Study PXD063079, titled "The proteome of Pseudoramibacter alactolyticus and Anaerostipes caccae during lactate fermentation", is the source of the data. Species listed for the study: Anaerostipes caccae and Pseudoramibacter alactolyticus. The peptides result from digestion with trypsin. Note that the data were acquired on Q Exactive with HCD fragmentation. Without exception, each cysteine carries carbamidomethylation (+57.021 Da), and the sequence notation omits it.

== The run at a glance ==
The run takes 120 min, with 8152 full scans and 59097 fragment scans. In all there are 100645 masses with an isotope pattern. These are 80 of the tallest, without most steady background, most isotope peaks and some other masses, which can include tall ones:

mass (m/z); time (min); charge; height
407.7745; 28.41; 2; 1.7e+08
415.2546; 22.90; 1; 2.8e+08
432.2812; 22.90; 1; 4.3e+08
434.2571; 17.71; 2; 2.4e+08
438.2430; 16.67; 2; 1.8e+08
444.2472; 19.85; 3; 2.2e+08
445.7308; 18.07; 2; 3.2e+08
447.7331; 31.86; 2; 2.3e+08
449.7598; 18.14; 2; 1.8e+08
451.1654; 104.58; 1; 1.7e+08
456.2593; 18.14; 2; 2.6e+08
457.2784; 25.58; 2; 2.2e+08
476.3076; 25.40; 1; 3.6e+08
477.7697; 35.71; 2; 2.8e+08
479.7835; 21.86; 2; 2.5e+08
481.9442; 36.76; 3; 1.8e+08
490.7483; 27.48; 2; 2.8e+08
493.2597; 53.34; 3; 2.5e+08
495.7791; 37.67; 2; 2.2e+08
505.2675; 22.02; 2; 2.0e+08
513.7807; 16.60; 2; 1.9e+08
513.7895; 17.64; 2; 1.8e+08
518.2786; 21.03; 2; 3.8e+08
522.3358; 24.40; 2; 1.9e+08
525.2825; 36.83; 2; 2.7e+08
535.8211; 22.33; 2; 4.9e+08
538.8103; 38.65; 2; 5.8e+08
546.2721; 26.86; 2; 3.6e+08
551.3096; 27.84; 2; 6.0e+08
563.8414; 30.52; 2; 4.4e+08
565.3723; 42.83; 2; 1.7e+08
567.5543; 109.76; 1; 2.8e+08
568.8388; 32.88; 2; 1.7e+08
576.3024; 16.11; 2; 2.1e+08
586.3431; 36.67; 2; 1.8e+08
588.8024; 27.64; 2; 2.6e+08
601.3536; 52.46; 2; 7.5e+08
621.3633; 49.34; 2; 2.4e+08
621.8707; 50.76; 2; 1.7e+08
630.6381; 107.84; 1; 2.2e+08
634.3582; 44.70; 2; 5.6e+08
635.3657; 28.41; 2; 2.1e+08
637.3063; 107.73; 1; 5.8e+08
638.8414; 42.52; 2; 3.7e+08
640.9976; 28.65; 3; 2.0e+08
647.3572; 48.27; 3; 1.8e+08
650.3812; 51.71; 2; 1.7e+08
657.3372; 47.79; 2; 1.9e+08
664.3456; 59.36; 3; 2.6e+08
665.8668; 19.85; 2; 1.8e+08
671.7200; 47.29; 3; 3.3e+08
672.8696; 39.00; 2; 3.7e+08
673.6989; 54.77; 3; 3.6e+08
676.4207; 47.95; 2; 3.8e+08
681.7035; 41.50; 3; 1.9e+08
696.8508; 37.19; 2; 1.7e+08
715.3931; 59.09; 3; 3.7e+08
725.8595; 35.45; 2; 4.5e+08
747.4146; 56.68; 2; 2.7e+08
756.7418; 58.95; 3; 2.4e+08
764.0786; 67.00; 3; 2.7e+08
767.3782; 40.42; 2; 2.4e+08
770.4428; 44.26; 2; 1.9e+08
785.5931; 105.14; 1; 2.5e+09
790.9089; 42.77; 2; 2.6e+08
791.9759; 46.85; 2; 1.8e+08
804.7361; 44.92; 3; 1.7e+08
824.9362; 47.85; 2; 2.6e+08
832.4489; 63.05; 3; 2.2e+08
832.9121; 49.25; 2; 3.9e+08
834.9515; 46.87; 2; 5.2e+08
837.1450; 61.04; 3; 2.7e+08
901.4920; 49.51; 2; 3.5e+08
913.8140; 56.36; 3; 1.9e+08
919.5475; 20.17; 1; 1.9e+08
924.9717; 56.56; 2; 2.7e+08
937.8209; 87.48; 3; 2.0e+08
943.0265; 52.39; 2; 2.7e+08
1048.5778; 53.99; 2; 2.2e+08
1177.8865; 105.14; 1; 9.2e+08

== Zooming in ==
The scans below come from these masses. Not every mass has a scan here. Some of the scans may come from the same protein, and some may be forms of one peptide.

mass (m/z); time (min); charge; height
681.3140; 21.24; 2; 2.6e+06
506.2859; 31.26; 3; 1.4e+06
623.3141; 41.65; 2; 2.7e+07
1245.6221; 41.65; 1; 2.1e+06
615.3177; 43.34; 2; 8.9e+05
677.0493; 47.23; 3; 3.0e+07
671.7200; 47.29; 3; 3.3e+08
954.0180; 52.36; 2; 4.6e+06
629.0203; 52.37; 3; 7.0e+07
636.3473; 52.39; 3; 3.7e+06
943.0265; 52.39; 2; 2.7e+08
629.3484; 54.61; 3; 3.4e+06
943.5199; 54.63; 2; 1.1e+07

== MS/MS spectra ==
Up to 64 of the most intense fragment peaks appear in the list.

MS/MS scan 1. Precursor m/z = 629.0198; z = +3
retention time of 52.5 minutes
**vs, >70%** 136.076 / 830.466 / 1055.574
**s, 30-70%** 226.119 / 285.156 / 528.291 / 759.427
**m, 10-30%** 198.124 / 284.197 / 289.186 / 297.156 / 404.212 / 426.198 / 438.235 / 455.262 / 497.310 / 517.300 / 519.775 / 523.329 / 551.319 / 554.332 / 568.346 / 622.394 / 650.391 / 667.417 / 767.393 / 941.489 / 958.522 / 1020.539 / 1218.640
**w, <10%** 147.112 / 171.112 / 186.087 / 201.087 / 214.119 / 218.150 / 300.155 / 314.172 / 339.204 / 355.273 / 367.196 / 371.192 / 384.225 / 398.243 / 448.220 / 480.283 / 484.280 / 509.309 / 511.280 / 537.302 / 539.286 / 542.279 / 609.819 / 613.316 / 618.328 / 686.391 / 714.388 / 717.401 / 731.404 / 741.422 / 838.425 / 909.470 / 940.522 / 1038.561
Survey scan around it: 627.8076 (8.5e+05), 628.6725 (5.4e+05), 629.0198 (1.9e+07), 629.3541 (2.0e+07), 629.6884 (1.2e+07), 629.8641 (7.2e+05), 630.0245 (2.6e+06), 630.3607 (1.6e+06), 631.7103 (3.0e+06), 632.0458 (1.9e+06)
Fragment assignments:
147.112 → y1
218.150 → y2
289.186 → y3
404.212 → y4
517.300 → y5
759.427 → y7
958.522 → y9
528.291 → y10(2+)
1218.640 → y11
609.819 → y11(2+)
171.112 → b2
284.197 → b3
497.310 → b5
568.346 → b6
667.417 → b7
830.466 → b8
1055.574 → b10
741.422 → y7-H2O
940.522 → y9-H2O
941.489 → y9-NH3
519.775 → y10-NH3(2+)
480.283 → b5-NH3
551.319 → b6-NH3
650.391 → b7-NH3
1038.561 → b10-NH3
186.087 → int. NA
198.124 → int. PQ-CO
201.087 → int. AE
214.119 → int. VN
226.119 → int. PQ
285.156 → int. VNA
297.156 → int. PQA
300.155 → int. LDA
314.172 → int. AEL
371.192 → int. LDAA
384.225 → int. GLVN
398.243 → int. LVNA
426.198 → int. PQAE
448.220 → int. NAVY
539.286 → int. PQAEL
136.076 → imm. Y
Likeliest peptide: IGLVNAVYPQAELLDAAK
Assignment confidence: 99%
Protein: short-chain-enoyl-CoA hydratase (crt, B0M9N3, Anaerostipes caccae)

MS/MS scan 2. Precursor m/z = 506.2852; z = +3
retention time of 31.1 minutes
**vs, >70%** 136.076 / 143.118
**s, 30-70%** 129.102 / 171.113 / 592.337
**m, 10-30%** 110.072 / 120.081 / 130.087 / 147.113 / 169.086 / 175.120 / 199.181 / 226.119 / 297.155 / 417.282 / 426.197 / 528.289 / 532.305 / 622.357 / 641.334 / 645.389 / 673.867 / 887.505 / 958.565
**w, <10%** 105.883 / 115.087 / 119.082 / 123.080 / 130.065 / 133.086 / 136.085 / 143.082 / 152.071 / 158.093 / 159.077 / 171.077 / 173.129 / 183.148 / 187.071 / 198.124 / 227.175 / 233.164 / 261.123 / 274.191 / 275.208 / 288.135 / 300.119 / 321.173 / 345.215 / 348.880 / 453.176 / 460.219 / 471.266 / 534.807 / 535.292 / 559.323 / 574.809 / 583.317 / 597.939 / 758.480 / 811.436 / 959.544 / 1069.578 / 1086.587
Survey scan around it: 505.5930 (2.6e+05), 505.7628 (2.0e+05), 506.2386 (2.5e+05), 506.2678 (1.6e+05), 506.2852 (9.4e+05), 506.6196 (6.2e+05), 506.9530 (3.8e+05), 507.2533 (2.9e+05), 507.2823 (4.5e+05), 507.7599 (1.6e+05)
Fragment assignments:
147.113 → y1
275.208 → y2
417.282 → y4
532.305 → y5
645.389 → y6
758.480 → y7
887.505 → y8
958.565 → y9
592.337 → y11(2+)
673.867 → y12(2+)
171.113 → b2
129.102 → y1-H2O
130.087 → y1-NH3
471.266 → y9-NH3(2+)
1069.578 → y10-NH3
534.807 → y10-H2O(2+)
535.292 → y10-NH3(2+)
143.118 → a2
115.087 → int. AA-CO
143.082 → int. AA
159.077 → int. DA-CO
187.071 → int. DA
198.124 → int. PQ-CO
199.181 → int. LL-CO
226.119 → int. PQ
227.175 → int. LL
261.123 → int. YP
297.155 → int. PQA
426.197 → int. PQAE
460.219 → int. YPQA
136.076 → imm. Y
Likeliest peptide: AVYPQAELLDAAKK
Assignment confidence: 99%
Protein: short-chain-enoyl-CoA hydratase (crt, B0M9N3, Anaerostipes caccae)

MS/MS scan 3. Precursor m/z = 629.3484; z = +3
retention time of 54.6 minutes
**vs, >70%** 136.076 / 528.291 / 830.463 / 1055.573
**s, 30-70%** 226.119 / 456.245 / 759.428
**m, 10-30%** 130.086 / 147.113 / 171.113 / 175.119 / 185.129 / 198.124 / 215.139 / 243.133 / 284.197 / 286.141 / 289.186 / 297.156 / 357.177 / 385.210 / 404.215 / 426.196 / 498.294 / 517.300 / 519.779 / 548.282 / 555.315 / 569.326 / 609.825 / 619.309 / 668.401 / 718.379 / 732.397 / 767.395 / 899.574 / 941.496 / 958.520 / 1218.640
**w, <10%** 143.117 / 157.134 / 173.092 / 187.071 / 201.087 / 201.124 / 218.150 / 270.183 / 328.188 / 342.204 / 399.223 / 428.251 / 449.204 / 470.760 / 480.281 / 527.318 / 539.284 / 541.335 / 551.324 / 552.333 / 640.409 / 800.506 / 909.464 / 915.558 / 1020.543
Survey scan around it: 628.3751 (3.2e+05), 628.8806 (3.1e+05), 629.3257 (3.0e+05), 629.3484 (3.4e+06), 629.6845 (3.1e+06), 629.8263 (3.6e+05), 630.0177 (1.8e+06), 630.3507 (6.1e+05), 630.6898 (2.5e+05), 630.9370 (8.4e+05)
Compared with scan 1, this peptide measures about 0.99 Da heavier. Recurring here: scan 1's y3, y4, y5, y7, y9, y10(2+), y11 and y11(2+). Moved by the same mass: scan 1's b5 to 498.294, b6 to 569.326, b7 to 668.401.
Fragment assignments:
147.113 → y1
218.150 → y2
289.186 → y3
404.215 → y4
517.300 → y5
759.428 → y7
830.463 → y8
958.520 → y9
1055.573 → y10
528.291 → y10(2+)
1218.640 → y11
609.825 → y11(2+)
171.113 → b2
284.197 → b3
498.294 → b5
569.326 → b6
668.401 → b7
130.086 → y1-NH3
201.124 → y2-NH3
941.496 → y9-NH3
470.760 → y9-H2O(2+)
519.779 → y10-NH3(2+)
480.281 → b5-H2O
551.324 → b6-H2O
143.117 → a2
541.335 → a6
173.092 → int. AE-CO
187.071 → int. N(deam)A
198.124 → int. PQ-CO
201.087 → int. AE
215.139 → int. EL-CO
226.119 → int. PQ
243.133 → int. EL
270.183 → int. GLV
286.141 → int. VN(deam)A
297.156 → int. PQA
328.188 → int. LVN(deam)
342.204 → int. LLD
385.210 → int. GLVN(deam)
399.223 → int. LVN(deam)A
426.196 → int. PQAE
449.204 → int. N(deam)AVY
539.284 → int. PQAEL
136.076 → imm. Y
Likeliest peptide: IGLVN(deam)AVYPQAELLDAAK
Assignment confidence: 98%
Protein: short-chain-enoyl-CoA hydratase (crt, B0M9N3, Anaerostipes caccae)

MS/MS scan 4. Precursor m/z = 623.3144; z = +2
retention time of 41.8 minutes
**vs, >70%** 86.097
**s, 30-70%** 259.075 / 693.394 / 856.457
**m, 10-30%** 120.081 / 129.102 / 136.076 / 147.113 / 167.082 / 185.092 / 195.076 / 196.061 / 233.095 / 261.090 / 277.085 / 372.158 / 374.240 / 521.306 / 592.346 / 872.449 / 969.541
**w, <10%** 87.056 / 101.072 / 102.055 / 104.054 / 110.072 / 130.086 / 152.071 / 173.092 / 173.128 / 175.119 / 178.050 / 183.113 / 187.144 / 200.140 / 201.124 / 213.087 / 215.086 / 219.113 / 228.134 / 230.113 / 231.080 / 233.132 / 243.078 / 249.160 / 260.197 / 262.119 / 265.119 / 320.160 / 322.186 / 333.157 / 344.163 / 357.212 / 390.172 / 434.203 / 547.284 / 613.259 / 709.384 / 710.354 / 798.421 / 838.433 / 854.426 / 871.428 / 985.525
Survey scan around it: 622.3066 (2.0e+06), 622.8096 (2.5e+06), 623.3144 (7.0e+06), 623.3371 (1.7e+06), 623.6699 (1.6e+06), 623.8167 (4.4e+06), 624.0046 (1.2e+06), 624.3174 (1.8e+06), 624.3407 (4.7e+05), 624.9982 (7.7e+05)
Fragment assignments:
147.113 → y1
260.197 → y2
374.240 → y3
521.306 → y4
592.346 → y5
693.394 → y6
856.457 → y7
969.541 → y8
277.085 → b2
390.172 → b3
129.102 → y1-H2O
130.086 → y1-NH3
357.212 → y3-NH3
213.087 → b2-CH4SO
259.075 → b2-H2O
372.158 → b3-H2O
102.055 → a1
173.092 → int. TA
200.140 → int. NI-CO
219.113 → int. AF
228.134 → int. NI
262.119 → int. FN
265.119 → int. YT
320.160 → int. TAF
333.157 → int. AFN
434.203 → int. TAFN
86.097 → imm. L/I
87.056 → imm. N
104.054 → imm. M
120.081 → imm. F
136.076 → imm. Y
Likeliest peptide: EM(ox)IYTAFNIK
Assignment confidence: 99%
Protein: short-chain-enoyl-CoA hydratase (crt, B0M9N3, Anaerostipes caccae)

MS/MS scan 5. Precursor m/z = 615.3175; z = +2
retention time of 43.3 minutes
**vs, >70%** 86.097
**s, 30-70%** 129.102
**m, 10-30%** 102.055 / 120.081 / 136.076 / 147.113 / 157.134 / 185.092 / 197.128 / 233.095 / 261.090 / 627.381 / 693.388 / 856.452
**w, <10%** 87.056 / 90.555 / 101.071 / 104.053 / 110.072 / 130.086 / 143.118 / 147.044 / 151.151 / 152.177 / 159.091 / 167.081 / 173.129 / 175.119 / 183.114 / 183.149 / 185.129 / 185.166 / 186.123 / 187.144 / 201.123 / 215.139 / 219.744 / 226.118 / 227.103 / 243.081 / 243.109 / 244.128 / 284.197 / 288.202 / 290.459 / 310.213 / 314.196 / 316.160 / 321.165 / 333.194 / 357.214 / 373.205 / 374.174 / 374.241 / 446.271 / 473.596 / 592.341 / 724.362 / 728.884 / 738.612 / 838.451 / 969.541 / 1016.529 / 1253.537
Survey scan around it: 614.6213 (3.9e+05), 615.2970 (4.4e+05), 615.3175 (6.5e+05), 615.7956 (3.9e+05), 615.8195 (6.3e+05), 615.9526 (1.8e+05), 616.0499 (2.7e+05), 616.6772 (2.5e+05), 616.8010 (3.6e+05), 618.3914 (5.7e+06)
Compared with scan 4, this peptide measures about 15.99 Da lighter. Shared peaks include scan 4's y1, y3, y5, y6, y7 and y8. Moved by the same mass: scan 4's b2 to 261.090, b3 to 374.174.
Fragment assignments:
147.113 → y1
374.241 → y3
592.341 → y5
693.388 → y6
856.452 → y7
969.541 → y8
261.090 → b2
374.174 → b3
129.102 → y1-H2O
130.086 → y1-NH3
357.214 → y3-NH3
838.451 → y7-H2O
243.081 → b2-H2O
102.055 → a1
233.095 → a2
86.097 → imm. L/I
87.056 → imm. N
104.053 → imm. M
120.081 → imm. F
136.076 → imm. Y
Likeliest peptide: EMIYTAFNIK
Assignment confidence: 99%
Protein: short-chain-enoyl-CoA hydratase (crt, B0M9N3, Anaerostipes caccae)

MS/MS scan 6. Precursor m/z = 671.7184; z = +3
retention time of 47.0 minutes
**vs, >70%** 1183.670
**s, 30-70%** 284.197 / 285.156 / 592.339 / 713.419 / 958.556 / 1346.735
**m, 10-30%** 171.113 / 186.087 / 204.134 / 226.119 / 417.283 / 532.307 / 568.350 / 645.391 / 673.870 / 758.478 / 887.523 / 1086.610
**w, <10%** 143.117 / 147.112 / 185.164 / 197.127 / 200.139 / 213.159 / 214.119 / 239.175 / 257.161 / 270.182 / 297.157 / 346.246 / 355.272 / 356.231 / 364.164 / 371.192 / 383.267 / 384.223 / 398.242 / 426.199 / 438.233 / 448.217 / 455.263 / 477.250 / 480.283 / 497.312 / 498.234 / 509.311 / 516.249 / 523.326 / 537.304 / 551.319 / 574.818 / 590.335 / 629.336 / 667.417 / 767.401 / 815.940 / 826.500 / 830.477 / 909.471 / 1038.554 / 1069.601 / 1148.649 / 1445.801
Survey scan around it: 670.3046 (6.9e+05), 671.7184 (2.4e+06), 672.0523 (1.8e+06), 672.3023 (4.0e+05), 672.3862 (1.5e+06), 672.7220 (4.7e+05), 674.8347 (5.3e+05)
Relative to scan 1, this peptide measures about 128.10 Da heavier. The peaks in common include scan 1's b2, b3, b5, b6, b7, b8 and y1. Moved by the same mass: scan 1's y2 to 346.246 (y3 here), y3 to 417.283 (y4 here), y4 to 532.307 (y5 here), y5 to 645.391 (y6 here), y7 to 887.523 (y8 here).
Fragment assignments:
147.112 → y1
346.246 → y3
417.283 → y4
532.307 → y5
645.391 → y6
758.478 → y7
887.523 → y8
958.556 → y9
1086.610 → y10
1183.670 → y11
592.339 → y11(2+)
1346.735 → y12
673.870 → y12(2+)
1445.801 → y13
815.940 → y15(2+)
171.113 → b2
284.197 → b3
383.267 → b4
497.312 → b5
568.350 → b6
667.417 → b7
830.477 → b8
1069.601 → y10-NH3
480.283 → b5-NH3
551.319 → b6-NH3
1038.554 → b10-NH3
143.117 → a2
355.272 → a4
185.164 → int. LV-CO
186.087 → int. NA
200.139 → int. AK
213.159 → int. LV
214.119 → int. VN
226.119 → int. PQ
270.182 → int. GLV
285.156 → int. VNA
297.157 → int. PQA
371.192 → int. LDAA
384.223 → int. GLVN
398.242 → int. LVNA
426.199 → int. PQAE
448.217 → int. NAVY
Likeliest peptide: IGLVNAVYPQAELLDAAKK
Assignment confidence: 99%
Protein: short-chain-enoyl-CoA hydratase (crt, B0M9N3, Anaerostipes caccae)

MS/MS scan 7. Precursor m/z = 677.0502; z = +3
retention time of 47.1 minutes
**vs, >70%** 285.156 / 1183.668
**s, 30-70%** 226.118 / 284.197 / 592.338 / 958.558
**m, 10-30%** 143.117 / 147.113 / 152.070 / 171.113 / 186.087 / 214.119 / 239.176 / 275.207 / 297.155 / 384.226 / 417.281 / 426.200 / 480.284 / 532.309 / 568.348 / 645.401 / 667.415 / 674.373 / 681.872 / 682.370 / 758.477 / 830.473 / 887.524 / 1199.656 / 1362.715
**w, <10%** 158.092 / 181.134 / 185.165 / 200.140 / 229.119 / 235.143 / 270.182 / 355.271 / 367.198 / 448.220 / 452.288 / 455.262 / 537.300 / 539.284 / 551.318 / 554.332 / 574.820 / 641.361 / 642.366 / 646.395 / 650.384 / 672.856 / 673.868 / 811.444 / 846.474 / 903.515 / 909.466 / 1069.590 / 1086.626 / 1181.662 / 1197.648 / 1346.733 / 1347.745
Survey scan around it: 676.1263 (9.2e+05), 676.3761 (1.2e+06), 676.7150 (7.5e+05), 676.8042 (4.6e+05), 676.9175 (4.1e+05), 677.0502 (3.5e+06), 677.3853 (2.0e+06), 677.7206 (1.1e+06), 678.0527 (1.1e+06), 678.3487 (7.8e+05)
Fragment assignments: no assignments
Likeliest peptide: unidentified

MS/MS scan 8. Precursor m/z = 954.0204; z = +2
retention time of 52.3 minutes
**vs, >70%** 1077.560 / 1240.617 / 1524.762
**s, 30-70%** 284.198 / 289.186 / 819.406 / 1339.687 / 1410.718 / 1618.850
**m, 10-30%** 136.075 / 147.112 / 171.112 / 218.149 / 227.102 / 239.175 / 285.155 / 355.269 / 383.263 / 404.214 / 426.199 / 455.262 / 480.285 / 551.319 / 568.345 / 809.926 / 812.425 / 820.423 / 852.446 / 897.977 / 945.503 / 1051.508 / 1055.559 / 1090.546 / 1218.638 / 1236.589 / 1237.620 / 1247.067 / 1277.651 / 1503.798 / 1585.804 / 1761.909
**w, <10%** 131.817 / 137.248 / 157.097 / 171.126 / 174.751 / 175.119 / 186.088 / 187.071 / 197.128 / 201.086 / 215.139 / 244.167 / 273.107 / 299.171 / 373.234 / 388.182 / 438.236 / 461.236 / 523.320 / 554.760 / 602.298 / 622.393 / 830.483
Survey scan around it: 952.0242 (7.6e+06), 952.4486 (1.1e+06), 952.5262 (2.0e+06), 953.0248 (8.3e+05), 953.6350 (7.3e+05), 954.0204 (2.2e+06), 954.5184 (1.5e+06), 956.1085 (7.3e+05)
Compared with scan 1, the neutral mass is about 21.99 Da heavier. Recurring here: scan 1's b2, b3, b6, b8, y1, y2, y3 and y4. Moved by the same mass: scan 1's y11 to 1240.617.
Fragment assignments:
147.112 → y1
218.149 → y2
289.186 → y3
404.214 → y4
852.446 → y8
1077.560 → y10
1240.617 → y11
1339.687 → y12
1410.718 → y13
1524.762 → y14
812.425 → y15(2+)
171.112 → b2
284.198 → b3
383.263 → b4
568.345 → b6
830.483 → b8
1277.651 → b12
1503.798 → b14
1618.850 → b15
480.285 → b5-NH3
551.319 → b6-NH3
355.269 → a4
945.503 → precursor-NH3(2+)
186.088 → int. NA
187.071 → int. DA
285.155 → int. VNA
136.075 → imm. Y
Likeliest peptide: IGLVNAVYPQAELLDAAK and a sodium ion in place of a proton (+21.982 Da), position not fixed by the fragments
Assignment confidence: 90%
Protein: short-chain-enoyl-CoA hydratase (crt, B0M9N3, Anaerostipes caccae)

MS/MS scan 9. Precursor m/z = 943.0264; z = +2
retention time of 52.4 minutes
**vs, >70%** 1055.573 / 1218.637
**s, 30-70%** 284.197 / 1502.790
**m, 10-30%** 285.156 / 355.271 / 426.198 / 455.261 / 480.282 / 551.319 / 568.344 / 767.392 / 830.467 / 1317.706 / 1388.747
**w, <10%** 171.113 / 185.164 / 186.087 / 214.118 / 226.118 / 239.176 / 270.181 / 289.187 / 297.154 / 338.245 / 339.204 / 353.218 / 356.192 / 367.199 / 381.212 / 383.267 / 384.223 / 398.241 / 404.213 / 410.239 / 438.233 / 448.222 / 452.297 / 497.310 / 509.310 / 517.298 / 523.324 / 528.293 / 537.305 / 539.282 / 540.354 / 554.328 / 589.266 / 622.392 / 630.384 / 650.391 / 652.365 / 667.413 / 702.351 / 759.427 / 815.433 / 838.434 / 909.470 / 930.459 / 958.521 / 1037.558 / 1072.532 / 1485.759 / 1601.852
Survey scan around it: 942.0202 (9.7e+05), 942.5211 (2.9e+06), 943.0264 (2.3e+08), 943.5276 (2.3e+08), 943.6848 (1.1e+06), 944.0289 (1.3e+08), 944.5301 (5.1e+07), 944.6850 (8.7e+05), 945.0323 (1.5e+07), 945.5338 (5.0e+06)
Same neutral mass as scan 1, in a different charge state and at about the same time. Shared peaks include scan 1's b8, y3, y4, y5, y7, y9, y10(2+) and y11.
Fragment assignments:
289.187 → y3
404.213 → y4
517.298 → y5
630.384 → y6
759.427 → y7
958.521 → y9
528.293 → y10(2+)
1218.637 → y11
1317.706 → y12
1388.747 → y13
1502.790 → y14
1601.852 → y15
171.113 → b2
284.197 → b3
383.267 → b4
497.310 → b5
568.344 → b6
667.413 → b7
830.467 → b8
1485.759 → y14-NH3
480.282 → b5-NH3
551.319 → b6-NH3
650.391 → b7-NH3
355.271 → a4
540.354 → a6
186.087 → int. NA
214.118 → int. VN
226.118 → int. PQ
270.181 → int. GLV
285.156 → int. VNA
297.154 → int. PQA
384.223 → int. GLVN
398.241 → int. LVNA
426.198 → int. PQAE
448.222 → int. NAVY
539.282 → int. PQAEL
652.365 → int. PQAELL
Likeliest peptide: IGLVNAVYPQAELLDAAK
Assignment confidence: 99%
Protein: short-chain-enoyl-CoA hydratase (crt, B0M9N3, Anaerostipes caccae)

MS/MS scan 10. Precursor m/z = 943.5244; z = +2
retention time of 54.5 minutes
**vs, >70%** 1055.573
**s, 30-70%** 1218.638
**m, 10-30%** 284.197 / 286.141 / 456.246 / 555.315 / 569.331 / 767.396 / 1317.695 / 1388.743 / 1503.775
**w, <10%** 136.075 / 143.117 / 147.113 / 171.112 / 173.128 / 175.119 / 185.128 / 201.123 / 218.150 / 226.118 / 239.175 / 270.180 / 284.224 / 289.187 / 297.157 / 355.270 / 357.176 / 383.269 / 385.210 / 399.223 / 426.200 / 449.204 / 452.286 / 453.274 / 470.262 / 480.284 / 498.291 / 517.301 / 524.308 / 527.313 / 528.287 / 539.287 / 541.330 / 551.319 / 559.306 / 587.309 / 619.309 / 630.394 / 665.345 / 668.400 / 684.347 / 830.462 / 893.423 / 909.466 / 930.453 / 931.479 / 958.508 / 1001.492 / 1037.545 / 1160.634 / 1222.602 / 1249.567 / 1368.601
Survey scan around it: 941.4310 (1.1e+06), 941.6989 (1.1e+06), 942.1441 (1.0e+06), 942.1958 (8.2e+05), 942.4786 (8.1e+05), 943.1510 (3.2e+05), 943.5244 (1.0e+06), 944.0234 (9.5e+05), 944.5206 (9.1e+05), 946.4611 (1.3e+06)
The same neutral mass as scan 3, in a different charge state and at about the same time. Shared peaks include scan 3's y2, y3, y5, y8, y9, y10, y10(2+) and y11.
Fragment assignments:
147.113 → y1
218.150 → y2
289.187 → y3
517.301 → y5
630.394 → y6
830.462 → y8
958.508 → y9
1055.573 → y10
528.287 → y10(2+)
1218.638 → y11
1317.695 → y12
1388.743 → y13
1503.775 → y14
171.112 → b2
284.197 → b3
383.269 → b4
498.291 → b5
569.331 → b6
668.400 → b7
201.123 → y2-NH3
1037.545 → y10-H2O
480.284 → b5-H2O
551.319 → b6-H2O
143.117 → a2
355.270 → a4
226.118 → int. PQ
270.180 → int. GLV
286.141 → int. VN(deam)A
297.157 → int. PQA
385.210 → int. GLVN(deam)
399.223 → int. LVN(deam)A
426.200 → int. PQAE
449.204 → int. N(deam)AVY
136.075 → imm. Y
Likeliest peptide: IGLVN(deam)AVYPQAELLDAAK
Assignment confidence: 99%
Protein: short-chain-enoyl-CoA hydratase (crt, B0M9N3, Anaerostipes caccae)

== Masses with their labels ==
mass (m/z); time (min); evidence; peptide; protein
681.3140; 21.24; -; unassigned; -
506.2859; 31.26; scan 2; AVYPQAELLDAAKK; crt
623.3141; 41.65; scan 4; EM(ox)IYTAFNIK; crt
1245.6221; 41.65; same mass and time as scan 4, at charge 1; EM(ox)IYTAFNIK; crt
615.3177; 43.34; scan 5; EMIYTAFNIK; crt
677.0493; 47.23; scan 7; unassigned; -
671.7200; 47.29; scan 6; IGLVNAVYPQAELLDAAKK; crt
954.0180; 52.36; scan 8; IGLVNAVYPQAELLDAAK with a sodium ion in place of a proton (+21.982 Da) (unlocalised); crt
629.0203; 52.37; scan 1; IGLVNAVYPQAELLDAAK; crt
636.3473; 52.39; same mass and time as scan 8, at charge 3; IGLVNAVYPQAELLDAAK and a sodium ion in place of a proton (+21.982 Da), position not fixed by the fragments; crt
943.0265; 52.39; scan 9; IGLVNAVYPQAELLDAAK; crt
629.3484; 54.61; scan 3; IGLVN(deam)AVYPQAELLDAAK; crt
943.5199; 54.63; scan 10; IGLVN(deam)AVYPQAELLDAAK; crt

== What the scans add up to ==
- Scans 1, 2, 3, 4, 5, 6, 8, 9 and 10: 4 peptides of short-chain-enoyl-CoA hydratase (crt, B0M9N3, Anaerostipes caccae). These scans cover residues 157-166 and 173-191 of its 258 residues.